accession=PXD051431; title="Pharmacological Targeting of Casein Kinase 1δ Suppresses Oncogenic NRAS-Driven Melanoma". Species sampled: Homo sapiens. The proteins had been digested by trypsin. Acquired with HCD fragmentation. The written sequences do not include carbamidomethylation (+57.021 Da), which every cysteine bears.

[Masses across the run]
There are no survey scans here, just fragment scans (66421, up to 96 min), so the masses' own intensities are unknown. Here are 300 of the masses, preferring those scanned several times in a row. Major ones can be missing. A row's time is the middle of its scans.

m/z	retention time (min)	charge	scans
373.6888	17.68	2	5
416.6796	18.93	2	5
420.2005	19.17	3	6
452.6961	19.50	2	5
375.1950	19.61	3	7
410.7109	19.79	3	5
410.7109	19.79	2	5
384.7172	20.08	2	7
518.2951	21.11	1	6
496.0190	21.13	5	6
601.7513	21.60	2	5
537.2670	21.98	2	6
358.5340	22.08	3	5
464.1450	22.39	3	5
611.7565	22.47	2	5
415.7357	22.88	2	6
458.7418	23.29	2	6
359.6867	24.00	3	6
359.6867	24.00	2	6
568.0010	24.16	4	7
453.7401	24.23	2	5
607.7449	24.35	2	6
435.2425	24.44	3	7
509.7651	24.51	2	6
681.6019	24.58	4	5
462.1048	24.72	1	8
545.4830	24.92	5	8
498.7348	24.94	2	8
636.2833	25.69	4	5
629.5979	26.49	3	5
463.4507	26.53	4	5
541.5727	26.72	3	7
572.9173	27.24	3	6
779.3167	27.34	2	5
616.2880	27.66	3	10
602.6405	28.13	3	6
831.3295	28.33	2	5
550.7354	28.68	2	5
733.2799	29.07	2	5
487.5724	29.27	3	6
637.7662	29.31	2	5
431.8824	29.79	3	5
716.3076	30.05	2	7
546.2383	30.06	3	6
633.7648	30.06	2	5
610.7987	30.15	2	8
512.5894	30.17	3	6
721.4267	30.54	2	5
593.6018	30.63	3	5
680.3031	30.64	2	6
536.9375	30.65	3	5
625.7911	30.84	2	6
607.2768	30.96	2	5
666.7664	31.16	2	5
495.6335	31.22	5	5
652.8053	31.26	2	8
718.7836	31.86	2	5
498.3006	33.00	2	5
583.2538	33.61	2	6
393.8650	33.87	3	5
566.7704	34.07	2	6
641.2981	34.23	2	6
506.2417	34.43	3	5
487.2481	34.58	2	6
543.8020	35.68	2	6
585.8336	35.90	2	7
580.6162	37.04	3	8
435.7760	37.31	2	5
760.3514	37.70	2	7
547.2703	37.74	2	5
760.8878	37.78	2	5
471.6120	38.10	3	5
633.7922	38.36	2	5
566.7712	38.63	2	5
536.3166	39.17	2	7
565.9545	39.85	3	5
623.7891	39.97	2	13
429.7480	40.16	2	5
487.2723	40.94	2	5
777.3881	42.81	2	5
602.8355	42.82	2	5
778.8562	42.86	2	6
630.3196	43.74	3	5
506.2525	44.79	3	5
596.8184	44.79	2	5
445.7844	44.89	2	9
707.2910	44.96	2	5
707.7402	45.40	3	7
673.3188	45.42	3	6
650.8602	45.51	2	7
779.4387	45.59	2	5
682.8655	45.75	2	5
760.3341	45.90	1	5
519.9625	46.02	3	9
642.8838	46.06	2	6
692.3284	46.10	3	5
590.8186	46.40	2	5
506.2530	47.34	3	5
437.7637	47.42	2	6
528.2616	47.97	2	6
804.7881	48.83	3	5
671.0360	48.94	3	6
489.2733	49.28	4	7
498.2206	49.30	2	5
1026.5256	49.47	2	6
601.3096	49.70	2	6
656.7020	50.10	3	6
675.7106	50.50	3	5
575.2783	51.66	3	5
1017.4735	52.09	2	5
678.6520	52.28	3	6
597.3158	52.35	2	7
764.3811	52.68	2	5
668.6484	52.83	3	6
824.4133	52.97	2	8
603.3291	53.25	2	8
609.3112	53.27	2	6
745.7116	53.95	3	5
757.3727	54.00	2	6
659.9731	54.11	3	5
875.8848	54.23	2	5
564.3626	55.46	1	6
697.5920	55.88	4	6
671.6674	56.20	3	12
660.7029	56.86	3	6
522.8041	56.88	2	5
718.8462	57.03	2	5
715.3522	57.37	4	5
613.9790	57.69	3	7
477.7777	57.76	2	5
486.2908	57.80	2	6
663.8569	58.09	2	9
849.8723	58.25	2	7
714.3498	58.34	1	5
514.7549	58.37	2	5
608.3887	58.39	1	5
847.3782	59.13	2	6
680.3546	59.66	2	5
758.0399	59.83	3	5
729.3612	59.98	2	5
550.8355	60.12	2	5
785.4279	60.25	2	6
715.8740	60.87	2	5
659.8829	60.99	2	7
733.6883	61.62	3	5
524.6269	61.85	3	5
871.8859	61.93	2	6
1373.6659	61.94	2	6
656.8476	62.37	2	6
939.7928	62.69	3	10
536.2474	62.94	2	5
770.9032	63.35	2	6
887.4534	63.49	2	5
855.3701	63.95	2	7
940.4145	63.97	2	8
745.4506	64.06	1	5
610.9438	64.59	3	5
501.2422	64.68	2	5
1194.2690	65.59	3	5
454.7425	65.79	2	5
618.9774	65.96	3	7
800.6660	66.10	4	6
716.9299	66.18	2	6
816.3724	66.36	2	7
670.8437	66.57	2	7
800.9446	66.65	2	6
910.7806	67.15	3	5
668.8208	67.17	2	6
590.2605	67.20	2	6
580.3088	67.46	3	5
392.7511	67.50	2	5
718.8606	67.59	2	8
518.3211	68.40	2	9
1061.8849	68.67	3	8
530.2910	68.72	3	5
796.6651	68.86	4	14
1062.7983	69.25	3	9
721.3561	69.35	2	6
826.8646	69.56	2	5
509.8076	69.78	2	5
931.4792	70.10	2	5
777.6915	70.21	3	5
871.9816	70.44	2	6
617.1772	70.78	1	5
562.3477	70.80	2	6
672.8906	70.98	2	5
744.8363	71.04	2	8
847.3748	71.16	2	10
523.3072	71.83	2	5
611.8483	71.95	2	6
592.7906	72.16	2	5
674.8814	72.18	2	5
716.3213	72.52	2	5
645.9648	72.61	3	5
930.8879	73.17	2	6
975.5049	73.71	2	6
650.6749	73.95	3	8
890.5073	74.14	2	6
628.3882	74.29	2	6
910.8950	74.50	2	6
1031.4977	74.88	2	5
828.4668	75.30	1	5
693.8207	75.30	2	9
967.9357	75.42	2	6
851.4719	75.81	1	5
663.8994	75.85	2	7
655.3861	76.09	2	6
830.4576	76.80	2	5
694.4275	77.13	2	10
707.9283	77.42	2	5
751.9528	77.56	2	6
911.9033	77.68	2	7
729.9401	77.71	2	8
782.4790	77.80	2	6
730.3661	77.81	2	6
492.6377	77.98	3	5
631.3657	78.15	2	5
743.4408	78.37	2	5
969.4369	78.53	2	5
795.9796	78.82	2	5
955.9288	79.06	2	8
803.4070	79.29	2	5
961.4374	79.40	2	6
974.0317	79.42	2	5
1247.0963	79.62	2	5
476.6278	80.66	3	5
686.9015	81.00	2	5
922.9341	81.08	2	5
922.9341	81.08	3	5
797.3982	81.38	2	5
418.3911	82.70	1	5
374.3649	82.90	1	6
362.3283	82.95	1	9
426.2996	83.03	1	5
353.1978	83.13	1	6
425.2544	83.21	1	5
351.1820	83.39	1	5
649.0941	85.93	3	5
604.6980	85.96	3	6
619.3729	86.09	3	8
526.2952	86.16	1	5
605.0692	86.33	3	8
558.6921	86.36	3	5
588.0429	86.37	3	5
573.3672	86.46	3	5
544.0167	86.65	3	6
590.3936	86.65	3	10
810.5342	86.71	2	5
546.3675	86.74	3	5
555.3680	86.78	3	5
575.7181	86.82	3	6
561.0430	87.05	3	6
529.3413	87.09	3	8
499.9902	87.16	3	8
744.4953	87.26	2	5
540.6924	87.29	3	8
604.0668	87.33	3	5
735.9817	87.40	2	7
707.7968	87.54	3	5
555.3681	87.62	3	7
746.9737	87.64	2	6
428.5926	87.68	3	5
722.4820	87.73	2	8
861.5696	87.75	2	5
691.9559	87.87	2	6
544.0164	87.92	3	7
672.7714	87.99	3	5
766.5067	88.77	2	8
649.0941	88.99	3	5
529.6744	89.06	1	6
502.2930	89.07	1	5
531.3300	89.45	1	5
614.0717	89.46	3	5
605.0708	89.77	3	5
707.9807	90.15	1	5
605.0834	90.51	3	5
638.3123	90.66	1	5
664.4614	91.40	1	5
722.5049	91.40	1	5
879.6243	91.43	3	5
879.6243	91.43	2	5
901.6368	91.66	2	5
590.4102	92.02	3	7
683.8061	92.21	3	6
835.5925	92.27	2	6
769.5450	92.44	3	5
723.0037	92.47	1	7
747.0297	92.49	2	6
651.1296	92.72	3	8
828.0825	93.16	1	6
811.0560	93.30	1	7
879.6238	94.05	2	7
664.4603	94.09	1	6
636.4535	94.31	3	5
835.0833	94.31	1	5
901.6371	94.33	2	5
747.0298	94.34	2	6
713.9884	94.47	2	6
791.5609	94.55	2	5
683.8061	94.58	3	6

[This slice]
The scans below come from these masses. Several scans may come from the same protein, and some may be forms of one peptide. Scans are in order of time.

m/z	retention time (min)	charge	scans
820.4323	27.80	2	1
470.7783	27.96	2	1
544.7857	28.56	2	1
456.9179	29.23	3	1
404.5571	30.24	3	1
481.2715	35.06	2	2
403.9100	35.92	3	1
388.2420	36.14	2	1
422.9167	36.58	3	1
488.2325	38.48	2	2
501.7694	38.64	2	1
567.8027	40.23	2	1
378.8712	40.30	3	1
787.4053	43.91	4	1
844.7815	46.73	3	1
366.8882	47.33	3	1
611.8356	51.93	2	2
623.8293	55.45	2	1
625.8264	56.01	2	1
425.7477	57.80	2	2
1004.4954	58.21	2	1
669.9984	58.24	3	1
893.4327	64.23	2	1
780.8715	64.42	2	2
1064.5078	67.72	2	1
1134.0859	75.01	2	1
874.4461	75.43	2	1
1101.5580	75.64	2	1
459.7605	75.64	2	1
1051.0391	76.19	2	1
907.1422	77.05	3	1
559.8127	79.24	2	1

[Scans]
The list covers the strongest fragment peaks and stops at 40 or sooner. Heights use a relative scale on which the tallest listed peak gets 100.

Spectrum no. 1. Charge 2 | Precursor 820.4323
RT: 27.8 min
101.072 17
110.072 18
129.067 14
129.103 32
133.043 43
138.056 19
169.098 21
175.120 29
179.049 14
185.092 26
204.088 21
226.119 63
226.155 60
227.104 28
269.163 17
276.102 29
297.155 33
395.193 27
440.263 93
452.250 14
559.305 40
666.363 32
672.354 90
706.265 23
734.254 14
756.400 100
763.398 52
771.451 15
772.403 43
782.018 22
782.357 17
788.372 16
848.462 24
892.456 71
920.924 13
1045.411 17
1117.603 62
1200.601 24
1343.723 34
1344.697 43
Possible identities:
1. GAPAPEPKPEPEPPAR (0.99)
From: EF-hand domain-containing protein D1 (EFHD1, Q9BUP0)
What each peak is: y1 = 175.120, y4 = 440.263, y6 = 666.363, y8 = 892.456, y10 = 1117.603, y10++ = 559.305, y12++ = 672.354, y14++ = 756.400, b2 = 129.067, b3 = 226.119, b4 = 297.155, b12 = 1200.601, a2 = 101.072, a4 = 269.163, int. AP = 169.098, int. PK = 226.155, int. PE = 227.104, int. PAPE = 395.193, int. PEPK = 452.250

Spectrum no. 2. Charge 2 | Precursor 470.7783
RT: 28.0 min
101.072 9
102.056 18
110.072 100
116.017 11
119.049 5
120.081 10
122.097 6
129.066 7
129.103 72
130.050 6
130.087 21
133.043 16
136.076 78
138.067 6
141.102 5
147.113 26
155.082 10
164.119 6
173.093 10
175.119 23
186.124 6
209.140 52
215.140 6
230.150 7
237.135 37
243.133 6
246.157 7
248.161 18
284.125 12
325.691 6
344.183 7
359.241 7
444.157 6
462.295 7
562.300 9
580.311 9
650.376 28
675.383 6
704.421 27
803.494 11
Possible identities:
1. HVIETLTK (0.99)
From: Unconventional myosin-Ic (MYO1C, O00159)
What each peak is: y1 = 147.113, y2 = 248.161, y4 = 462.295, y6 = 704.421, y7 = 803.494, b2 = 237.135, b5 = 580.311, y1-H2O = 129.103, y1-NH3 = 130.087, y2-H2O = 230.150, b5-H2O = 562.300, b6-H2O = 675.383, a2 = 209.140, int. TL = 215.140, int. IE = 243.133, int. IET = 344.183, immonium E = 102.056, immonium H = 110.072

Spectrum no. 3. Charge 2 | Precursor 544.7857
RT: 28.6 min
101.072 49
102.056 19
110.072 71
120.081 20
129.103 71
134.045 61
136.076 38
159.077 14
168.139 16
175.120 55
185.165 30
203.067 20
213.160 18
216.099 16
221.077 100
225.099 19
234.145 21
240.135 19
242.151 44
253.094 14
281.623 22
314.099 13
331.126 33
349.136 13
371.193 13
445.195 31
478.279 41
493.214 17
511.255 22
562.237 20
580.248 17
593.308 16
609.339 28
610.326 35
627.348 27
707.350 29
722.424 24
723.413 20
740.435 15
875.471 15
Possible identities:
1. QKGDVVLQSD (0.90)
From: Unconventional myosin-Ic (MYO1C, O00159)
What each peak is: y1 = 134.045, y2 = 221.077, y3 = 349.136, b6 = 627.348, b7 = 740.435, y2-H2O = 203.067, y3-H2O = 331.126, y4-NH3 = 445.195, b2-NH3 = 240.135, b5-NH3 = 511.255, b6-H2O = 609.339, b6-NH3 = 610.326, b7-H2O = 722.424, b7-NH3 = 723.413, a1 = 101.072, int. VL-CO = 185.165, int. VL = 213.160, int. QS = 216.099, int. LQ = 242.151, int. GDVV = 371.193

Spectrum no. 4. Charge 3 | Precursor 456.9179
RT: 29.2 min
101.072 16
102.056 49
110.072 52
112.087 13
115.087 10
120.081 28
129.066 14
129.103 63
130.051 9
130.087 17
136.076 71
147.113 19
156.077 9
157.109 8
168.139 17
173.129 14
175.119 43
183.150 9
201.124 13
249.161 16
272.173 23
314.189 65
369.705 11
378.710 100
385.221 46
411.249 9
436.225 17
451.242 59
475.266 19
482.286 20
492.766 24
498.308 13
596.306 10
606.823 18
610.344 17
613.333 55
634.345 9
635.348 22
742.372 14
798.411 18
Possible identities:
1. RLDIN(+0.98)EGAARPR (0.99)
From: EF-hand domain-containing protein D1 (EFHD1, Q9BUP0)
What each peak is: y1 = 175.119, y2 = 272.173, y6++ = 314.189, y7++ = 378.710, y8++ = 436.225, y9++ = 492.766, y11++ = 606.823, b3 = 385.221, b4 = 498.308, b5 = 613.333, b6 = 742.372, y1-H2O = 157.109, y3-NH3 = 411.249, y4-NH3 = 482.286, y6-NH3 = 610.344, y7-H2O++ = 369.705, b5-NH3 = 596.306, parent-NH3+++ = 451.242, int. GA-CO = 101.072, int. GA = 129.066, immonium E = 102.056, immonium R-NH3 = 112.087

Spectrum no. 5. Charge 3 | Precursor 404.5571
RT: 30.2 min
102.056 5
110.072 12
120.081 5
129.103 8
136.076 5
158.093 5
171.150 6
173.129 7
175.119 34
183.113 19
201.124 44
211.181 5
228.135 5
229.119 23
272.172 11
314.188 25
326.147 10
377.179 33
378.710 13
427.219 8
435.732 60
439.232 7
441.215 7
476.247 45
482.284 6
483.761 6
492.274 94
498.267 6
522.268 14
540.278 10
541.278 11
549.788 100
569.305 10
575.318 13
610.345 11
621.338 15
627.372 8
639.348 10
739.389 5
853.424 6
Against scan 4, this peptide measures about 157.08 Da lighter. Recurring here: scan 4's y1, y2, y6++ and y7++.
Possible identities:
1. LDINEGAARPR (0.99)
From: EF-hand domain-containing protein D1 (EFHD1, Q9BUP0)
What each peak is: y1 = 175.119, y2 = 272.172, y6 = 627.372, y6++ = 314.188, y7++ = 378.710, y8++ = 435.732, y9++ = 492.274, y10++ = 549.788, b2 = 229.119, y1-NH3 = 158.093, y4-NH3 = 482.284, y6-NH3 = 610.345, y7-NH3 = 739.389, y8-NH3 = 853.424, y8-NH3++ = 427.219, y9-NH3++ = 483.761, y10-NH3++ = 541.278, a2 = 201.124, int. IN = 228.135, immonium E = 102.056

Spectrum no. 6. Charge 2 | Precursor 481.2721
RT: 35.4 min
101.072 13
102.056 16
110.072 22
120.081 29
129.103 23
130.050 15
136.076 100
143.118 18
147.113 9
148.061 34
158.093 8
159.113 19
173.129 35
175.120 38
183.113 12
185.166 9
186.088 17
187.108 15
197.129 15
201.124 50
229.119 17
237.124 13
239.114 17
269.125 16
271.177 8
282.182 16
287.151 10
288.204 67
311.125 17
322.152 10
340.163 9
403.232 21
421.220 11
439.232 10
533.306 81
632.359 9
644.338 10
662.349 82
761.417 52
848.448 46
Possible identities:
1. LSVEGSTLR (0.99)
From: Unconventional myosin-Ic (MYO1C, O00159)
What each peak is: y1 = 175.120, y2 = 288.204, y5 = 533.306, y6 = 662.349, y7 = 761.417, y8 = 848.448, b2 = 201.124, y1-NH3 = 158.093, y2-NH3 = 271.177, y6-H2O = 644.338, b2-H2O = 183.113, b3-H2O = 282.182, a2 = 173.129, int. SV-CO = 159.113, int. SV = 187.108, int. VE = 229.119, immonium E = 102.056

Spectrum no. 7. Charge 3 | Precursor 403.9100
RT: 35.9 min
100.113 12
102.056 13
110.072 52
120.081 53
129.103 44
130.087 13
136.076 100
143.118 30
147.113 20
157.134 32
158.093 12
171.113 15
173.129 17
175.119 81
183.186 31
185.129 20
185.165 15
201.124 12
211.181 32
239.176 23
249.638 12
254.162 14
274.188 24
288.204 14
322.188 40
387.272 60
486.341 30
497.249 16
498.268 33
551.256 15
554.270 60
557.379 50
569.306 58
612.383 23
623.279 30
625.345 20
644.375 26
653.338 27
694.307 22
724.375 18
Possible identities:
1. RPQDGVAVLVR (0.99)
From: Unconventional myosin-Ic (MYO1C, O00159)
What each peak is: y1 = 175.119, y2 = 274.188, y3 = 387.272, y4 = 486.341, y5 = 557.379, b2 = 254.162, b4 = 497.249, b5 = 554.270, b6 = 653.338, b7 = 724.375, y1-NH3 = 158.093, a6 = 625.345

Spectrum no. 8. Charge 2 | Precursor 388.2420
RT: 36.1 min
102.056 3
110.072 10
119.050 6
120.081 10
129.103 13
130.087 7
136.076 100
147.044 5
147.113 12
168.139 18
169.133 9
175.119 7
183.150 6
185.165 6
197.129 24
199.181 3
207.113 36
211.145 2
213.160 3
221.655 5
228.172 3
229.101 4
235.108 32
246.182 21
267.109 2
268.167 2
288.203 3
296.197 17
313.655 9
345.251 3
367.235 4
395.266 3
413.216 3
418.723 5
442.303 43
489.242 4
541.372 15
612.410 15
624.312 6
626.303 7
Possible identities:
1. YAVPVVK (0.99)
From: Unconventional myosin-Ic (MYO1C, O00159)
What each peak is: y1 = 147.113, y2 = 246.182, y3 = 345.251, y4 = 442.303, y4++ = 221.655, y5 = 541.372, y6 = 612.410, b2 = 235.108, y1-H2O = 129.103, y1-NH3 = 130.087, y2-H2O = 228.172, b4-H2O = 413.216, a2 = 207.113, int. VP-CO = 169.133, int. VP = 197.129, int. AVP = 268.167, int. VPV = 296.197, int. AVPV = 367.235, int. VPVV = 395.266, immonium Y = 136.076

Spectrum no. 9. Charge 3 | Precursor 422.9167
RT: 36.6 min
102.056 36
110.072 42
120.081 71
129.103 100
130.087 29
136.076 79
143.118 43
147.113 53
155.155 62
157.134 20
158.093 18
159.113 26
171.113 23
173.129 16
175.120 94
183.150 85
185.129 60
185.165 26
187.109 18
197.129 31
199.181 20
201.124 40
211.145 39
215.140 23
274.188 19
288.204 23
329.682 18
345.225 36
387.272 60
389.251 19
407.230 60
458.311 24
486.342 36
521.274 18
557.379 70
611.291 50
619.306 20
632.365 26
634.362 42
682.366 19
Relative to scan 7, the neutral mass is about 57.02 Da heavier. The peaks in common include scan 7's y1, y2, y3, y4 and y5. Moved by the same mass: that scan's b5 to 611.291 (b6 here).
Possible identities:
1. GRPQDGVAVLVR (0.99)
From: Unconventional myosin-Ic (MYO1C, O00159)
What each peak is: y1 = 175.120, y2 = 274.188, y3 = 387.272, y4 = 486.342, y5 = 557.379, b6 = 611.291, y1-NH3 = 158.093

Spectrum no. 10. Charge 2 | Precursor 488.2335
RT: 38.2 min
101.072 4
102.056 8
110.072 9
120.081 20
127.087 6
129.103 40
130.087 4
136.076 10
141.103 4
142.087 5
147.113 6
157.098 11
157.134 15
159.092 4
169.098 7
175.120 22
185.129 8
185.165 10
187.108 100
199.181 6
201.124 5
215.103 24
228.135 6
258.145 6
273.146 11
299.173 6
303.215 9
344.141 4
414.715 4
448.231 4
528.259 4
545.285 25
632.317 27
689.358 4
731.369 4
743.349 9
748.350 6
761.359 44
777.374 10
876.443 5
Possible identities:
1. DVESPSWR (0.99)
From: Unconventional myosin-Ic (MYO1C, O00159)
What each peak is: y1 = 175.120, y3 = 448.231, y4 = 545.285, y4++ = 273.146, y5 = 632.317, y6 = 761.359, b2 = 215.103, y4-NH3 = 528.259, y6-H2O = 743.349, a2 = 187.108, immonium E = 102.056, immonium W = 159.092

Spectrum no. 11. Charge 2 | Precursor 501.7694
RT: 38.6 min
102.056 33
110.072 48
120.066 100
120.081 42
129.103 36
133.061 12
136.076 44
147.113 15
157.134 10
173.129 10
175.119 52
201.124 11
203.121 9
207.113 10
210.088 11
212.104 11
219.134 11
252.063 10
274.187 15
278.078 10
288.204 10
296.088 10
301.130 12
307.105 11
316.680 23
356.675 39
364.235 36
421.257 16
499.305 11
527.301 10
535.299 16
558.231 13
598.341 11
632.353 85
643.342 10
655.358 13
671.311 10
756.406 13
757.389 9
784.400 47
Possible identities:
1. LLHYAGEVT (0.99)
From: Unconventional myosin-Ic (MYO1C, O00159) (or a close relative)
What each peak is: y1 = 120.066, y2 = 219.134, b3 = 364.235, b4 = 527.301, b5 = 598.341, b6 = 655.358, b7 = 784.400, y1-H2O = 102.056, y2-H2O = 201.124, a4 = 499.305, a7 = 756.406, int. HY = 301.130, immonium H = 110.072, immonium Y = 136.076

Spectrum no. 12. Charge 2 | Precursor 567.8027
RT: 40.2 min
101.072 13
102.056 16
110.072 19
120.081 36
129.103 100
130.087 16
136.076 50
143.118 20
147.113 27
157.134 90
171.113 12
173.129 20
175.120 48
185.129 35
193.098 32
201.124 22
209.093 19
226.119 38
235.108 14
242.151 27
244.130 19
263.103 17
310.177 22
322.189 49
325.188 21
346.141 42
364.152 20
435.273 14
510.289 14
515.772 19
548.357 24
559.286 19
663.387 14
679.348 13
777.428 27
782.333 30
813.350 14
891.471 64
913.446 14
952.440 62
Possible identities:
1. DKNNDLLFR (0.99)
From: Unconventional myosin-Ic (MYO1C, O00159) (or a close relative)
What each peak is: y1 = 175.120, y2 = 322.189, y3 = 435.273, y4 = 548.357, y5 = 663.387, y6 = 777.428, y7 = 891.471, y8++ = 510.289, b2 = 244.130, b2-H2O = 226.119, parent-NH3++ = 559.286, immonium F = 120.081

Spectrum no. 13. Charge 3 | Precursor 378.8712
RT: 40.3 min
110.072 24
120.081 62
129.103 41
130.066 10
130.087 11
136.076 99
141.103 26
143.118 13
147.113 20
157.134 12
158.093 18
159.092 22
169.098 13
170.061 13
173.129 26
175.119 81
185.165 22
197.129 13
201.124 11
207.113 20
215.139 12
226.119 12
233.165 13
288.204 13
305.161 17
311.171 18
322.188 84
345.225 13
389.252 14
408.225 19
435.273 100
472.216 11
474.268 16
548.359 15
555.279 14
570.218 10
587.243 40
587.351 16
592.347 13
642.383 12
The same neutral mass as scan 12, in a different charge state and at about the same time. Recurring here: scan 12's y1, y2, y3 and y4.
Possible identities:
1. DKNNDLLFR (0.99)
From: Unconventional myosin-Ic (MYO1C, O00159) (or a close relative)
What each peak is: y1 = 175.119, y2 = 322.188, y3 = 435.273, y4 = 548.359, b4 = 472.216, b5 = 587.243, y1-NH3 = 158.093, y2-NH3 = 305.161, b2-H2O = 226.119, b5-NH3 = 570.218, immonium F = 120.081

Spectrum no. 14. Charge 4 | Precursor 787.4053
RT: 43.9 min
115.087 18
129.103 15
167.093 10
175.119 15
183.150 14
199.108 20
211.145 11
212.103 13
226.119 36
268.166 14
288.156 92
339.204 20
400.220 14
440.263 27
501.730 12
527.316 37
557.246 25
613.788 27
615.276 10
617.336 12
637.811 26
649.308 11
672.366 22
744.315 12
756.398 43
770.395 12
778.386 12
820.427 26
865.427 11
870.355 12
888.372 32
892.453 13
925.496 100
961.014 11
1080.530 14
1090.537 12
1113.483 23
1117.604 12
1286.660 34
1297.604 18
Relative to scan 1, the neutral mass is about 1506.74 Da heavier. Recurring here: scan 1's y1, y4, y8, y10 and y14++.
Possible identities:
1. REEAEESGPQLAPLGAPAPEPKPEPEPPAR (0.90)
From: EF-hand domain-containing protein D1 (EFHD1, Q9BUP0)
What each peak is: y1 = 175.119, y4 = 440.263, y8 = 892.453, y10 = 1117.604, y14++ = 756.398, y16++ = 820.427, y18++ = 925.496, y18+++ = 617.336, y19++ = 961.014, b5 = 615.276, b6 = 744.315, b8 = 888.372, b10 = 1113.483, b10++ = 557.246, b11++ = 613.788, b12 = 1297.604, b12++ = 649.308, b8-H2O = 870.355, int. PL-CO = 183.150, int. PL = 211.145, int. PQ = 226.119, int. PLG = 268.166, int. PQL = 339.204

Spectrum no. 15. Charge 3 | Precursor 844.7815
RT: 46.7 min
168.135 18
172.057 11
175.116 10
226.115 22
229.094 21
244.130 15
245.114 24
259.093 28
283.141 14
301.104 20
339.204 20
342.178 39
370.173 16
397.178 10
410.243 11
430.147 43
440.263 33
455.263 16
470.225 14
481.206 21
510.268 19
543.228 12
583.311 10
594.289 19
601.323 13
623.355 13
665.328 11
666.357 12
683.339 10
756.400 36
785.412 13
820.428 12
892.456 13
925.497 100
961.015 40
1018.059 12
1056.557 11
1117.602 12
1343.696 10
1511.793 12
Against scan 14, this peptide measures about 614.27 Da lighter. The peaks in common include scan 14's y4, y8, y10, y14++, y16++, y18++ and y19++. Moved by the same mass: scan 14's b12 to 683.339 (b7 here).
Possible identities:
1. ESGPQLAPLGAPAPEPKPEPEPPAR (0.90)
From: EF-hand domain-containing protein D1 (EFHD1, Q9BUP0)
What each peak is: y4 = 440.263, y6 = 666.357, y8 = 892.456, y10 = 1117.602, y12 = 1343.696, y14 = 1511.793, y14++ = 756.400, y16++ = 820.428, y18++ = 925.497, y19++ = 961.015, b7 = 683.339, b5-H2O = 481.206, b6-H2O = 594.289, b7-H2O = 665.328, int. GPQ = 283.141, int. PQL = 339.204, int. SGPQ = 370.173, int. PQLA = 410.243

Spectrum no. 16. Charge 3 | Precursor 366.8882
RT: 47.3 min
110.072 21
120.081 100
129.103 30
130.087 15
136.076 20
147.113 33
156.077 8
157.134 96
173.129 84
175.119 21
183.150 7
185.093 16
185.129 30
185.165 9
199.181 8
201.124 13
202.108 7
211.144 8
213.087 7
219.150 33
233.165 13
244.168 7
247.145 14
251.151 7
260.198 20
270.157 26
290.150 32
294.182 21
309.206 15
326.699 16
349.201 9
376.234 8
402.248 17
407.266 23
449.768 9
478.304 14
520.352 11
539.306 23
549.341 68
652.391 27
Possible identities:
1. SLFVLHVQR (0.99)
From: Unconventional myosin-Ic (MYO1C, O00159)
What each peak is: y1 = 175.119, y3 = 402.248, y4 = 539.306, y4++ = 270.157, y5 = 652.391, y5++ = 326.699, y6++ = 376.234, y7++ = 449.768, b2 = 201.124, a2 = 173.129, immonium H = 110.072, immonium F = 120.081

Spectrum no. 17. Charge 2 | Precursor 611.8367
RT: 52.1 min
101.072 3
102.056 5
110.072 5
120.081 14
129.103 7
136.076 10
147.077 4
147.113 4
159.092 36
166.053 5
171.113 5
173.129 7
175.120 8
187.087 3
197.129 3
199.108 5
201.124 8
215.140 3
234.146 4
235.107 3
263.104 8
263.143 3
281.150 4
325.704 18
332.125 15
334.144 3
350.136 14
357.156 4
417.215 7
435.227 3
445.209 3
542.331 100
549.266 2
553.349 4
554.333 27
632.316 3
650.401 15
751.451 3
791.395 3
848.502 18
Possible identities:
1. TSWPTPPPALR (0.99)
From: Unconventional myosin-Ic (MYO1C, O00159)
What each peak is: y1 = 175.120, y5 = 553.349, y6 = 650.401, y6++ = 325.704, y7 = 751.451, y8 = 848.502, b3-H2O = 357.156, immonium W = 159.092

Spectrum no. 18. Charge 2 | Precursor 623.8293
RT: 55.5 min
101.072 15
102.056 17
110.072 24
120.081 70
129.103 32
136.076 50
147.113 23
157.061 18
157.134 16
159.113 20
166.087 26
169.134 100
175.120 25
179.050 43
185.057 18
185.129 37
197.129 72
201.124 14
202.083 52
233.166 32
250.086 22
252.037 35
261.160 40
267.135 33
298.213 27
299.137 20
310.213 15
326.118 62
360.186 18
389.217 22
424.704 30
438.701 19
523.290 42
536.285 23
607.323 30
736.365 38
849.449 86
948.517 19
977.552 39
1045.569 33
Possible identities:
1. SNPVLEAFGNAK (0.99)
From: Unconventional myosin-Ic (MYO1C, O00159) (or a close relative)
What each peak is: y1 = 147.113, y4 = 389.217, y5 = 536.285, y6 = 607.323, y7 = 736.365, y8 = 849.449, y9 = 948.517, y10 = 1045.569, y10++ = 523.290, b2 = 202.083, b3 = 299.137, y1-H2O = 129.103, y2-NH3 = 201.124, b2-NH3 = 185.057, int. PVL = 310.213, immonium E = 102.056, immonium F = 120.081

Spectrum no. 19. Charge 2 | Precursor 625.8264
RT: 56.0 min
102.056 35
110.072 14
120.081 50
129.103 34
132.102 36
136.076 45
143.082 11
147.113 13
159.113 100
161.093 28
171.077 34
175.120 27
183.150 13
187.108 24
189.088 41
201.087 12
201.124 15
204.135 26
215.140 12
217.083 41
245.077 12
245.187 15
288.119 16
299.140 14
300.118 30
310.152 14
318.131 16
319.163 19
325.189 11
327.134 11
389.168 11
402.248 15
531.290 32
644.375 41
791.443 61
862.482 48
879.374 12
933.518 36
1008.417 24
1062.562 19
Possible identities:
1. TSEAAFIENLR (0.99)
From: Unconventional myosin-Ic (MYO1C, O00159)
What each peak is: y1 = 175.120, y3 = 402.248, y4 = 531.290, y5 = 644.375, y6 = 791.443, y7 = 862.482, y8 = 933.518, y9 = 1062.562, b2 = 189.088, b3 = 318.131, b4 = 389.168, b2-H2O = 171.077, b3-H2O = 300.118, a2 = 161.093, int. AA = 143.082, int. EA = 201.087, int. SE = 217.083, int. SEA = 288.119, immonium E = 102.056, immonium F = 120.081

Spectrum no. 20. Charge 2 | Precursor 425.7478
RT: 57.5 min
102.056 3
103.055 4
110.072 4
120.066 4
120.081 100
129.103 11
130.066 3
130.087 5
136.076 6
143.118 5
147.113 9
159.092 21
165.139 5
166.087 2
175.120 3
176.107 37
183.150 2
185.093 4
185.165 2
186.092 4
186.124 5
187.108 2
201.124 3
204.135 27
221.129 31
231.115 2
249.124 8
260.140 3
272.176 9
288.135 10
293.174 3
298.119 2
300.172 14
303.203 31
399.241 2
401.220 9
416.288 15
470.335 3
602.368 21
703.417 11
Possible identities:
1. FTWLVGK (0.99)
From: Unconventional myosin-Ic (MYO1C, O00159)
What each peak is: y1 = 147.113, y2 = 204.135, y3 = 303.203, y4 = 416.288, y5 = 602.368, y6 = 703.417, b2 = 249.124, y1-H2O = 129.103, y1-NH3 = 130.087, y2-H2O = 186.124, y2-NH3 = 187.108, y5-NH3++ = 293.174, b2-H2O = 231.115, a2 = 221.129, int. TW-CO = 260.140, int. WL-CO = 272.176, int. TW = 288.135, int. WL = 300.172, int. WLV = 399.241, int. TWL = 401.220, immonium F = 120.081, immonium W = 159.092

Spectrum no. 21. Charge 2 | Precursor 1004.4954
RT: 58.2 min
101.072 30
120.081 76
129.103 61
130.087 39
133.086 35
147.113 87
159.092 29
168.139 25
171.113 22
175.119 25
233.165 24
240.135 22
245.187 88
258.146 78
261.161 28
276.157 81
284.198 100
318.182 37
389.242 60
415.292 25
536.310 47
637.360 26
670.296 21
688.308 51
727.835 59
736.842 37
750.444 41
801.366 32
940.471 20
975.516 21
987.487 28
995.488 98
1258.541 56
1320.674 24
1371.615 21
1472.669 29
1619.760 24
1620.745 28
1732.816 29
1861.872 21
Possible identities:
1. EECLRPGEATDLTFLEK (0.90)
From: Unconventional myosin-Ic (MYO1C, O00159)
What each peak is: y1 = 147.113, y2 = 276.157, y3 = 389.242, y4 = 536.310, y5 = 637.360, y6 = 750.444, y12 = 1320.674, b5 = 688.308, b11 = 1258.541, b12 = 1371.615, b13 = 1472.669, b13++ = 736.842, b14 = 1619.760, b15 = 1732.816, b16 = 1861.872, y1-H2O = 129.103, y1-NH3 = 130.087, y2-H2O = 258.146, b5-H2O = 670.296, b13-H2O++ = 727.835, b14-H2O++ = 801.366, parent-H2O++ = 995.488, int. FL-CO = 233.165, int. FL = 261.161, immonium F = 120.081

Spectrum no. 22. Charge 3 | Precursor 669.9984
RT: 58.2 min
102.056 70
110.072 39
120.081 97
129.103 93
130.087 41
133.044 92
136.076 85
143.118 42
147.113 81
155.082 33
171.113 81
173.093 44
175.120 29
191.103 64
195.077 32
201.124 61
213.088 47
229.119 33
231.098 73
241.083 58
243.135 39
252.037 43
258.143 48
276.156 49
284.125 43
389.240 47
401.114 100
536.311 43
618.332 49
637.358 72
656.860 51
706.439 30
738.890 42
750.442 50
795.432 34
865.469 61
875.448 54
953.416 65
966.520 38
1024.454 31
Same neutral mass as scan 21, in a different charge state and at about the same time. Shared peaks include that scan's y1, y2, y3, y4, y5 and y6.
Possible identities:
1. EECLRPGEATDLTFLEK (0.99)
From: Unconventional myosin-Ic (MYO1C, O00159)
What each peak is: y1 = 147.113, y2 = 276.156, y3 = 389.240, y4 = 536.311, y5 = 637.358, y6 = 750.442, y7 = 865.469, y8 = 966.520, y13++ = 738.890, y14++ = 795.432, y15++ = 875.448, y1-H2O = 129.103, y1-NH3 = 130.087, y2-H2O = 258.143, b2-H2O = 241.083, b3-H2O = 401.114, b8-H2O = 953.416, b9-H2O = 1024.454, a1 = 102.056, a2 = 231.098, int. PG = 155.082, int. AT = 173.093, int. DL-CO = 201.124, int. DL = 229.119, int. LE = 243.135, int. PGE = 284.125, immonium F = 120.081, immonium C(cam) = 133.044

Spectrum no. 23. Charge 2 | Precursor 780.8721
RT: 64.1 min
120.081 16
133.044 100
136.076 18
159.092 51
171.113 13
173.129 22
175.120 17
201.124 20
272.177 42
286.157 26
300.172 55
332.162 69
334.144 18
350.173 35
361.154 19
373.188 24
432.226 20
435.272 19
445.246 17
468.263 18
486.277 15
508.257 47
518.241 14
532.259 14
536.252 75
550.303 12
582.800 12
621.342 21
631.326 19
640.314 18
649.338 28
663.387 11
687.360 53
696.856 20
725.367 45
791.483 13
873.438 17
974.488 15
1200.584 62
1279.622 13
Possible identities:
1. SLCPETWPTWAGR (0.99)
From: Unconventional myosin-Ic (MYO1C, O00159)
What each peak is: y1 = 175.120, y6 = 687.360, y7 = 873.438, y8 = 974.488, y10 = 1200.584, b2 = 201.124, b3 = 361.154, a2 = 173.129, immonium C(cam) = 133.044, immonium W = 159.092

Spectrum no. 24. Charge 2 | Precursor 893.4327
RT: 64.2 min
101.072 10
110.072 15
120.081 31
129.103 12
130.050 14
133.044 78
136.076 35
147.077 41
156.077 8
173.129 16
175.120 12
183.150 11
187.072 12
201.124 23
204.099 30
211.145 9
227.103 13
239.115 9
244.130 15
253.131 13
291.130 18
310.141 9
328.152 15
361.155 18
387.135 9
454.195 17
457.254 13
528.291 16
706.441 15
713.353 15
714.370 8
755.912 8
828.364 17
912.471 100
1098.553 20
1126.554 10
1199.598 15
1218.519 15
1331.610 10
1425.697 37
Compared with scan 23, the neutral mass is about 225.12 Da heavier. The peaks in common include scan 23's b2 and b3. Moved by the same mass: scan 23's y6 to 912.471 (y8 here), y7 to 1098.553 (y9 here), y8 to 1199.598 (y10 here), y10 to 1425.697 (y12 here).
Possible identities:
1. SLCPETWPTWAGRPQ (0.99)
From: Unconventional myosin-Ic (MYO1C, O00159)
What each peak is: y1 = 147.077, y2 = 244.130, y4 = 457.254, y5 = 528.291, y6 = 714.370, y8 = 912.471, y9 = 1098.553, y10 = 1199.598, y12 = 1425.697, y12++ = 713.353, b2 = 201.124, b3 = 361.155, y1-NH3 = 130.050, y2-NH3 = 227.103, a2 = 173.129, int. PET-H2O = 310.141, int. PET = 328.152, int. CPE = 387.135, immonium Q = 101.072, immonium C(cam) = 133.044

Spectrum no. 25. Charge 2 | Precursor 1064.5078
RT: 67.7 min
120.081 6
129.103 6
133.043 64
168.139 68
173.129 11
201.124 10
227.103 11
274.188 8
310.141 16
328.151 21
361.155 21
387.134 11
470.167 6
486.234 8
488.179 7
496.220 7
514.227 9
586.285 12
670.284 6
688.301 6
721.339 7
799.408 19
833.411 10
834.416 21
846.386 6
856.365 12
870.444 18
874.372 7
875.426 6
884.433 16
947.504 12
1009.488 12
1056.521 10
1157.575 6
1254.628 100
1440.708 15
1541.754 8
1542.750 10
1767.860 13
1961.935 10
Compared with scan 24, the neutral mass is about 342.15 Da heavier. Recurring here: that scan's b2 and b3. Shifted by that mass: scan 24's y2 to 586.285 (y6 here), y4 to 799.408 (y8 here), y5 to 870.444 (y9 here), y6 to 1056.521 (y10 here), y8 to 1254.628 (y12 here).
Possible identities:
1. SLCPETWPTWAGRPQDGVA (0.99)
From: Unconventional myosin-Ic (MYO1C, O00159)
What each peak is: y6 = 586.285, y8 = 799.408, y9 = 870.444, y10 = 1056.521, y11 = 1157.575, y12 = 1254.628, y13 = 1440.708, y14 = 1541.754, b2 = 201.124, b3 = 361.155, b6 = 688.301, b7 = 874.372, b6-H2O = 670.284, b7-H2O = 856.365, a2 = 173.129, a7 = 846.386, int. PE = 227.103, int. PET-H2O = 310.141, int. PET = 328.151, int. CPE = 387.134, int. TWPT = 486.234, immonium C(cam) = 133.043, y14 isotope = 1542.750

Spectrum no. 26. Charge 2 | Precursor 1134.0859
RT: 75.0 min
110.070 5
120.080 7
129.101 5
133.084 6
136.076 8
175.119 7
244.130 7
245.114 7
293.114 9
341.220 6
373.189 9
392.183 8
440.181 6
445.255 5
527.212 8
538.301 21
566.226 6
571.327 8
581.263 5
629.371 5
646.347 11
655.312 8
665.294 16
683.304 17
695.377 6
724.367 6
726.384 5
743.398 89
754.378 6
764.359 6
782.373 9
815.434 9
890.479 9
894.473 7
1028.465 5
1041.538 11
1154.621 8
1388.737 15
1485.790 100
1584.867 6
Possible identities:
1. GVSFYEVPPHLFAVADTVYR (0.99)
From: Unconventional myosin-Ic (MYO1C, O00159)
What each peak is: y1 = 175.119, y4 = 538.301, y6 = 724.367, y8 = 894.473, y9 = 1041.538, y10 = 1154.621, y11++ = 646.347, y12 = 1388.737, y13 = 1485.790, y13++ = 743.398, y14 = 1584.867, b3 = 244.130, b6 = 683.304, b7 = 782.373, b4-H2O = 373.189, b6-H2O = 665.294, b7-H2O = 764.359, a2 = 129.101, a6 = 655.312, a7 = 754.378, int. YE = 293.114, int. YEV = 392.183, int. FYE = 440.181, int. PPHL = 445.255, int. SFYE = 527.212, immonium H = 110.070, immonium F = 120.080, immonium Y = 136.076

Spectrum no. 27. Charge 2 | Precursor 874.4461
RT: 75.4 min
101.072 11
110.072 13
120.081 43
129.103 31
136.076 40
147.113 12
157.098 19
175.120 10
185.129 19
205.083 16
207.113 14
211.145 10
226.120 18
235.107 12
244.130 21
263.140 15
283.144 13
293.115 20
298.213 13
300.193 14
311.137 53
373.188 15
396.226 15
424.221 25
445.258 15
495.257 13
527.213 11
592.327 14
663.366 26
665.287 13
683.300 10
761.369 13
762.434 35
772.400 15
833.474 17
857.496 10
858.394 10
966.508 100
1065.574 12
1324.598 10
Against scan 26, this peptide measures about 519.28 Da lighter. Shared peaks include scan 26's b3 and b6. Shifted by that mass: scan 26's y6 to 205.083 (y2 here), y13 to 966.508 (y9 here), y14 to 1065.574 (y10 here).
Possible identities:
1. GVSFYEVPPHLFAVAD (0.85)
From: Unconventional myosin-Ic (MYO1C, O00159)
What each peak is: y2 = 205.083, y7 = 772.400, y9 = 966.508, y10 = 1065.574, b2 = 157.098, b3 = 244.130, b6 = 683.300, b3-H2O = 226.120, b4-H2O = 373.188, b6-H2O = 665.287, a2 = 129.103, int. SF-CO = 207.113, int. SF = 235.107, int. YE = 293.115, int. PPHL = 445.258, int. SFYE = 527.213, int. PPHLF = 592.327, int. PPHLFA = 663.366, immonium H = 110.072, immonium F = 120.081, immonium Y = 136.076

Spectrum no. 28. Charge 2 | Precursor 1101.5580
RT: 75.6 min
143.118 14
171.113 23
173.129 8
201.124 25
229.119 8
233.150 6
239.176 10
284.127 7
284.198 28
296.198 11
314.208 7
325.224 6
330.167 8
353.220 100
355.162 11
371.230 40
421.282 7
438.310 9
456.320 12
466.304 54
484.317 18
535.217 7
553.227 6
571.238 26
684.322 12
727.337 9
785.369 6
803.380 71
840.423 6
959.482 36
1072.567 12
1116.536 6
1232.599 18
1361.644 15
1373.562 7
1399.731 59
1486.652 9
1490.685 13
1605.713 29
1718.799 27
Possible identities:
1. GIISILDEECLRPGEATDLT (0.99)
From: Unconventional myosin-Ic (MYO1C, O00159)
What each peak is: y2 = 233.150, y8 = 803.380, y9 = 959.482, y10 = 1072.567, y11 = 1232.599, y12 = 1361.644, y13 = 1490.685, y14 = 1605.713, y15 = 1718.799, b2 = 171.113, b3 = 284.198, b4 = 371.230, b5 = 484.317, b12 = 1399.731, y3-H2O = 330.167, y8-H2O = 785.369, b4-H2O = 353.220, b5-H2O = 466.304, a2 = 143.118, a5 = 456.320, int. IS-CO = 173.129, int. IS = 201.124, int. LD = 229.119, int. PGE = 284.127, int. IIS-H2O = 296.198, int. IIS = 314.208, int. PGEA = 355.162, int. PGEATD = 571.238

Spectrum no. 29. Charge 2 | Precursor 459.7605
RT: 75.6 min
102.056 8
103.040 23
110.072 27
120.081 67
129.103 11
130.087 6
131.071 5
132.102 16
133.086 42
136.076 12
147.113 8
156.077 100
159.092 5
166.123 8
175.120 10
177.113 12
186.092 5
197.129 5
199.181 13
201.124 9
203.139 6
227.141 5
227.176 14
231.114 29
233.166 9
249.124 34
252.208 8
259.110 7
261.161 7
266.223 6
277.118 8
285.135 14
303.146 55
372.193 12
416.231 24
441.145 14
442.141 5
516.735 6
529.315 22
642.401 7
Possible identities:
1. EFLLIFH (0.99)
From: EF-hand domain-containing protein D1 (EFHD1, Q9BUP0)
What each peak is: y1 = 156.077, y2 = 303.146, y3 = 416.231, y4 = 529.315, y5 = 642.401, b2 = 277.118, y2-H2O = 285.135, b2-H2O = 259.110, b3-H2O = 372.193, a1 = 102.056, a2 = 249.124, int. LL-CO = 199.181, int. LL = 227.176, int. FL-CO = 233.166, int. FL = 261.161, immonium H = 110.072, immonium F = 120.081

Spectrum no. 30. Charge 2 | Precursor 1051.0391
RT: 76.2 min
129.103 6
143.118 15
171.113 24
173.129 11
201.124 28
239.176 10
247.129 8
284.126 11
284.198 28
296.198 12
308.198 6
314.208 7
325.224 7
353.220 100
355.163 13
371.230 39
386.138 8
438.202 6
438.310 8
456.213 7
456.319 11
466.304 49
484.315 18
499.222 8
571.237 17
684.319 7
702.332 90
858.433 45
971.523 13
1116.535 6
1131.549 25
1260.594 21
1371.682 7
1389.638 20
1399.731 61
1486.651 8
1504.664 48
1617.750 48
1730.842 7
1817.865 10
Compared with scan 28, the neutral mass is about 101.04 Da lighter. Recurring here: scan 28's b2, b3, b4, b5 and b12. Shifted by that mass: that scan's y8 to 702.332 (y7 here), y9 to 858.433 (y8 here), y10 to 971.523 (y9 here), y11 to 1131.549 (y10 here), y12 to 1260.594 (y11 here).
Possible identities:
1. GIISILDEECLRPGEATDL (0.99)
From: Unconventional myosin-Ic (MYO1C, O00159)
What each peak is: y2 = 247.129, y7 = 702.332, y8 = 858.433, y9 = 971.523, y10 = 1131.549, y11 = 1260.594, y12 = 1389.638, y13 = 1504.664, y14 = 1617.750, y15 = 1730.842, y16 = 1817.865, b2 = 171.113, b3 = 284.198, b4 = 371.230, b5 = 484.315, b12 = 1399.731, y7-H2O = 684.319, y13-H2O = 1486.651, b4-H2O = 353.220, b5-H2O = 466.304, a2 = 143.118, a5 = 456.319, int. IS-CO = 173.129, int. IS = 201.124, int. PGE = 284.126, int. IIS-H2O = 296.198, int. IIS = 314.208, int. PGEA = 355.163, int. PGEAT = 456.213, int. PGEATD = 571.237

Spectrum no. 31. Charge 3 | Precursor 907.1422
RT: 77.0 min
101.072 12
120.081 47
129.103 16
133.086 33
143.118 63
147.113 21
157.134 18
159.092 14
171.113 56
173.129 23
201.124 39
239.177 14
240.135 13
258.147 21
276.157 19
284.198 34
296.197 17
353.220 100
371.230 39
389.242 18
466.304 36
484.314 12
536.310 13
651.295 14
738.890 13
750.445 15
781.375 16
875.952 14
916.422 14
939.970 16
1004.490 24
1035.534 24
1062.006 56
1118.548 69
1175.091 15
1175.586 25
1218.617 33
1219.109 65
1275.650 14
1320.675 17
Against scan 28, this peptide measures about 517.30 Da heavier. Shared peaks include that scan's b2, b3, b4 and b5. Shifted by that mass: scan 28's y2 to 750.445 (y6 here), y8 to 1320.675 (y12 here).
Possible identities:
1. GIISILDEECLRPGEATDLTFLEK (0.99)
From: Unconventional myosin-Ic (MYO1C, O00159)
What each peak is: y1 = 147.113, y2 = 276.157, y3 = 389.242, y4 = 536.310, y6 = 750.445, y12 = 1320.675, y13++ = 738.890, y16++ = 939.970, y17++ = 1004.490, y18++ = 1062.006, y19++ = 1118.548, y20++ = 1175.091, y21++ = 1218.617, b2 = 171.113, b3 = 284.198, b4 = 371.230, b5 = 484.314, y1-H2O = 129.103, y2-H2O = 258.147, b4-H2O = 353.220, b5-H2O = 466.304, a2 = 143.118, int. IS-CO = 173.129, int. IS = 201.124, immonium F = 120.081, y20++ isotope = 1175.586, y21++ isotope = 1219.109

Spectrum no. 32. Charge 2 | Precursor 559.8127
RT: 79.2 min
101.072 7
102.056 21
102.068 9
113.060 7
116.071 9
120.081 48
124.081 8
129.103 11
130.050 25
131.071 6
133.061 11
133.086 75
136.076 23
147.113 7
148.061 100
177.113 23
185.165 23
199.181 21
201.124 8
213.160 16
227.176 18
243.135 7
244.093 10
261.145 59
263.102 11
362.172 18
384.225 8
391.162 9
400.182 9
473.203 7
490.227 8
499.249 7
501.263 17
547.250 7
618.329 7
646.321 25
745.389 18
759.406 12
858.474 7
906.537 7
Possible identities:
1. VGVQDFVLLE (0.99)
From: Unconventional myosin-Ic (MYO1C, O00159)
What each peak is: y1 = 148.061, y2 = 261.145, b4 = 384.225, b5 = 499.249, b6 = 646.321, b7 = 745.389, b8 = 858.474, y1-H2O = 130.050, y2-H2O = 243.135, a2 = 129.103, a6 = 618.329, int. VL-CO = 185.165, int. LL-CO = 199.181, int. VL = 213.160, int. LL = 227.176, int. QD = 244.093, int. DF = 263.102, int. DFV = 362.172, int. QDF = 391.162, int. GVQD = 400.182, immonium Q = 101.072, immonium E = 102.056, immonium F = 120.081

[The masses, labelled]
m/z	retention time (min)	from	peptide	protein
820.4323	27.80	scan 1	GAPAPEPKPEPEPPAR	EFHD1
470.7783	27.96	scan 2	HVIETLTK	MYO1C
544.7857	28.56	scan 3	QKGDVVLQSD	MYO1C
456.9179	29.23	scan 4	RLDIN(+0.98)EGAARPR	EFHD1
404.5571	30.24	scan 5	LDINEGAARPR	EFHD1
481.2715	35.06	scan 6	LSVEGSTLR	MYO1C
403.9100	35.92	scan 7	RPQDGVAVLVR	MYO1C
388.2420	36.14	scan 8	YAVPVVK	MYO1C
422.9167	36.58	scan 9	GRPQDGVAVLVR	MYO1C
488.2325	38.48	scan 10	DVESPSWR	MYO1C
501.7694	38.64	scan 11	LLHYAGEVT	MYO1C (or a close relative)
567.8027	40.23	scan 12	DKNNDLLFR	MYO1C (or a close relative)
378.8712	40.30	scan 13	DKNNDLLFR	MYO1C (or a close relative)
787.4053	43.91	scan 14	REEAEESGPQLAPLGAPAPEPKPEPEPPAR	EFHD1
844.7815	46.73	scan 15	ESGPQLAPLGAPAPEPKPEPEPPAR	EFHD1
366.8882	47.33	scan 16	SLFVLHVQR	MYO1C
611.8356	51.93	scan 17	TSWPTPPPALR	MYO1C
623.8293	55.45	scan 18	SNPVLEAFGNAK	MYO1C (or a close relative)
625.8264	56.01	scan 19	TSEAAFIENLR	MYO1C
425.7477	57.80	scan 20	FTWLVGK	MYO1C
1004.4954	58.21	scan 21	EECLRPGEATDLTFLEK	MYO1C
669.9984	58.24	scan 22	EECLRPGEATDLTFLEK	MYO1C
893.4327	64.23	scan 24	SLCPETWPTWAGRPQ	MYO1C
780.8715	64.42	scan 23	SLCPETWPTWAGR	MYO1C
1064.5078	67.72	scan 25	SLCPETWPTWAGRPQDGVA	MYO1C
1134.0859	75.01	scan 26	GVSFYEVPPHLFAVADTVYR	MYO1C
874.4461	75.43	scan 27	GVSFYEVPPHLFAVAD	MYO1C
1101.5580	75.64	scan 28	GIISILDEECLRPGEATDLT	MYO1C
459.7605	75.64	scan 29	EFLLIFH	EFHD1
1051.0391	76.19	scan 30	GIISILDEECLRPGEATDL	MYO1C
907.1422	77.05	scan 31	GIISILDEECLRPGEATDLTFLEK	MYO1C
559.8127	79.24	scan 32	VGVQDFVLLE	MYO1C

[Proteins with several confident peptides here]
- Scans 1, 4, 5, 14, 15 and 29: 6 peptides of EF-hand domain-containing protein D1 (EFHD1, Q9BUP0). These scans cover residues 16-45, 62-73 and 150-156 of its 239 residues.
- Scans 2, 3, 6, 7, 8, 9, 10, 11, 12, 13, 16, 17, 18, 19, 20, 21, 22, 23, 24, 25, 26, 27, 28, 30, 31 and 32: 24 peptides of Unconventional myosin-Ic (MYO1C, O00159). These scans cover residues 46-55, 58-68, 106-125, 177-188, 342-350, 390-396, 405-412, 489-512, 544-552, 560-568, 677-699, 831-841, 921-927, 975-983 and 988-1005 of its 1063 residues. 3 of the peptides could also come from a close relative.